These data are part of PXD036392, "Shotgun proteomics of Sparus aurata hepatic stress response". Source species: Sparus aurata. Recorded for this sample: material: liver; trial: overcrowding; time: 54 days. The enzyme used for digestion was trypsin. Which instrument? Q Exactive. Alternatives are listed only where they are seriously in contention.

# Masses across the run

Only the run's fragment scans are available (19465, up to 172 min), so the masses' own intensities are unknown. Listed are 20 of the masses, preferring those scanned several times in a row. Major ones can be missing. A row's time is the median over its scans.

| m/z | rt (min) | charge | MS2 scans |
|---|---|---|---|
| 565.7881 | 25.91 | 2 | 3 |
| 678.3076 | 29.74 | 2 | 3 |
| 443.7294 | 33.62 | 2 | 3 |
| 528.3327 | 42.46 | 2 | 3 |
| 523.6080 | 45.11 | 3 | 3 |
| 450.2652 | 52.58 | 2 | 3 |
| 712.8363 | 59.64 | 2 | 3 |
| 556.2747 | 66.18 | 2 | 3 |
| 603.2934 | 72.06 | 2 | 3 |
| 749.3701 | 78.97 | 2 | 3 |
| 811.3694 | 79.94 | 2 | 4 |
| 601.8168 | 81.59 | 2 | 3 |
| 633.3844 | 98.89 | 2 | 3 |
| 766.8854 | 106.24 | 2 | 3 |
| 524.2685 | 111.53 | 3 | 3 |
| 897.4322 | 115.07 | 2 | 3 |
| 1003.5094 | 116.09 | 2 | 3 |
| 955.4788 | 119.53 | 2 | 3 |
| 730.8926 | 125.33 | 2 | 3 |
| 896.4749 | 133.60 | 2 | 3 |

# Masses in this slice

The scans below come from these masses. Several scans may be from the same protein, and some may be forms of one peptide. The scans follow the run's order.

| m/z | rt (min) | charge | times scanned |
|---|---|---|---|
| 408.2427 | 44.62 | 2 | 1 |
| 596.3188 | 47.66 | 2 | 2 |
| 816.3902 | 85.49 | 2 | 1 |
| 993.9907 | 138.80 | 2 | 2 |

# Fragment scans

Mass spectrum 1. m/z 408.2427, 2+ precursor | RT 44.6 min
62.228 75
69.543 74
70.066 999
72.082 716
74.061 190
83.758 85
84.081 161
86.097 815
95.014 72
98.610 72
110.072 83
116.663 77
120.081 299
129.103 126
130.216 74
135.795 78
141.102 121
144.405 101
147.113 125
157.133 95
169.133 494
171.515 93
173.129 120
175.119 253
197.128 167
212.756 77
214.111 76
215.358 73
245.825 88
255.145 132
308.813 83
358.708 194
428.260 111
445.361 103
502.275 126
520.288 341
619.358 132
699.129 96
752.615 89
Top candidate: VPVFTPR
Est. probability: 95%
Other possibilities: none close
From: E1 ubiquitin-activating enzyme (uba1, A0A671UQN0)
Annotation: 175.119 y1 +R | 520.288 y4 +FTP | 619.358 y5 +V | 358.708 y6++ +P | 197.128 b2 +VP | 255.145 y2-NH3 | 502.275 y4-H2O | 169.133 a2 | 70.066 imm. P | 72.082 imm. V | 74.061 imm. T | 120.081 imm. F

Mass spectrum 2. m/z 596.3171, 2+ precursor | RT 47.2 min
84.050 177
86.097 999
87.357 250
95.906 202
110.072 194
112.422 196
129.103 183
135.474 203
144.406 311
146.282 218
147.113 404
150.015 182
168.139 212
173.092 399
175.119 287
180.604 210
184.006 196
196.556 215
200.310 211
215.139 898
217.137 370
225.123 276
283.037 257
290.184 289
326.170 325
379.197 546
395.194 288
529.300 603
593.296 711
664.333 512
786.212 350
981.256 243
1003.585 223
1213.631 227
Top candidate: unidentified

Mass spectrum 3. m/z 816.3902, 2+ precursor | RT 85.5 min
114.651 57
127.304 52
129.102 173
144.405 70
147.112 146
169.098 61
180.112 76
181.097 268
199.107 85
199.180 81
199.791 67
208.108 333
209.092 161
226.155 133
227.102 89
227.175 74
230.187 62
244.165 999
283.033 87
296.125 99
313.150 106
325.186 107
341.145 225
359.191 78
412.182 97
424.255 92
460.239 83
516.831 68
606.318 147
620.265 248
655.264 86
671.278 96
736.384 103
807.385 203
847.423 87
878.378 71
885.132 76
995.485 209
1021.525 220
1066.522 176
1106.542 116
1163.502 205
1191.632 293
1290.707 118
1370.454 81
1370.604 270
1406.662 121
Top candidate: QPPENAMQYLTDPK
Est. probability: 99%
Other possibilities: none close
From: E1 ubiquitin-activating enzyme (uba1, A0A671UQN0)
Annotation: 147.112 y1 +K | 244.165 y2 +P | 359.191 y3 +D | 460.239 y4 +T | 736.384 y6 +YL | 995.485 y8 +MQ | 1066.522 y9 +A | 1406.662 y12 +PEN | 129.102 y1-H2O | 226.155 y2-H2O | 847.423 y7-NH3 | 208.108 b2-H2O | 209.092 b2-NH3 | 620.265 b6-NH3 | 878.378 b8-H2O | 1370.604 b12-H2O | 807.385 prec-H2O++ | 199.107 int(PE-CO) | 227.102 int(PE) | 341.145 int(PEN) | 412.182 int(PENA) | 671.278 int(PENAMQ)

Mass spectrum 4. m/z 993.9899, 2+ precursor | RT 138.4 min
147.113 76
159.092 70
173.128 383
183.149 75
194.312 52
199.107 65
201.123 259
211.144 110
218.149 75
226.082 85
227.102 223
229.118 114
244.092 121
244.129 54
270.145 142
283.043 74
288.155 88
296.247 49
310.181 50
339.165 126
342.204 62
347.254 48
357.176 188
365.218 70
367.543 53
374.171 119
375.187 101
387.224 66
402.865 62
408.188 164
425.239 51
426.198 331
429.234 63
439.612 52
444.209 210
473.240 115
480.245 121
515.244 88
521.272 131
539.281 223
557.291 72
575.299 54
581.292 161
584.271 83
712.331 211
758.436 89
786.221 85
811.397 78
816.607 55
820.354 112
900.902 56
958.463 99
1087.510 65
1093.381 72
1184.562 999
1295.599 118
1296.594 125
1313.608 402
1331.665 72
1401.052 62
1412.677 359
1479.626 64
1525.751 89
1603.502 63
Top candidate: SISSSLVEPEFVMTDFAK
Est. probability: 99%
Other possibilities: none close
From: E1 ubiquitin-activating enzyme (uba1, A0A671UQN0)
Annotation: 147.113 y1 +K | 218.149 y2 +A | 365.218 y3 +F | 480.245 y4 +D | 581.292 y5 +T | 712.331 y6 +M | 811.397 y7 +V | 958.463 y8 +F | 1087.510 y9 +E | 1184.562 y10 +P | 1313.608 y11 +E | 1412.677 y12 +V | 1525.751 y13 +L | 201.123 b2 +SI | 288.155 b3 +S | 375.187 b4 +S | 575.299 b6 +SL | 584.271 y10-NH3++ | 1295.599 y11-H2O | 1296.594 y11-NH3 | 270.145 b3-H2O | 357.176 b4-H2O | 444.209 b5-H2O | 557.291 b6-H2O | 173.128 a2 | 199.107 int(EP-CO) | 227.102 int(EP) | 229.118 int(VE) | 342.204 int(LVE) | 374.171 int(PEF) | 387.224 int(SSLV) | 429.234 int(SLVE) | 473.240 int(PEFV)

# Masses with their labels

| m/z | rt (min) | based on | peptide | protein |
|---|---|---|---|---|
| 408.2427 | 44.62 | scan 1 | VPVFTPR | uba1 |
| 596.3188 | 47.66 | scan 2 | unknown | - |
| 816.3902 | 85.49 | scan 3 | QPPENAMQYLTDPK | uba1 |
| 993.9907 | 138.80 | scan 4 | SISSSLVEPEFVMTDFAK | uba1 |

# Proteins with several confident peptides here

- Scans 1, 3 and 4: 3 peptides of E1 ubiquitin-activating enzyme (uba1, A0A671UQN0). These scans cover residues 338-355, 691-704 and 829-835 of its 1090 residues.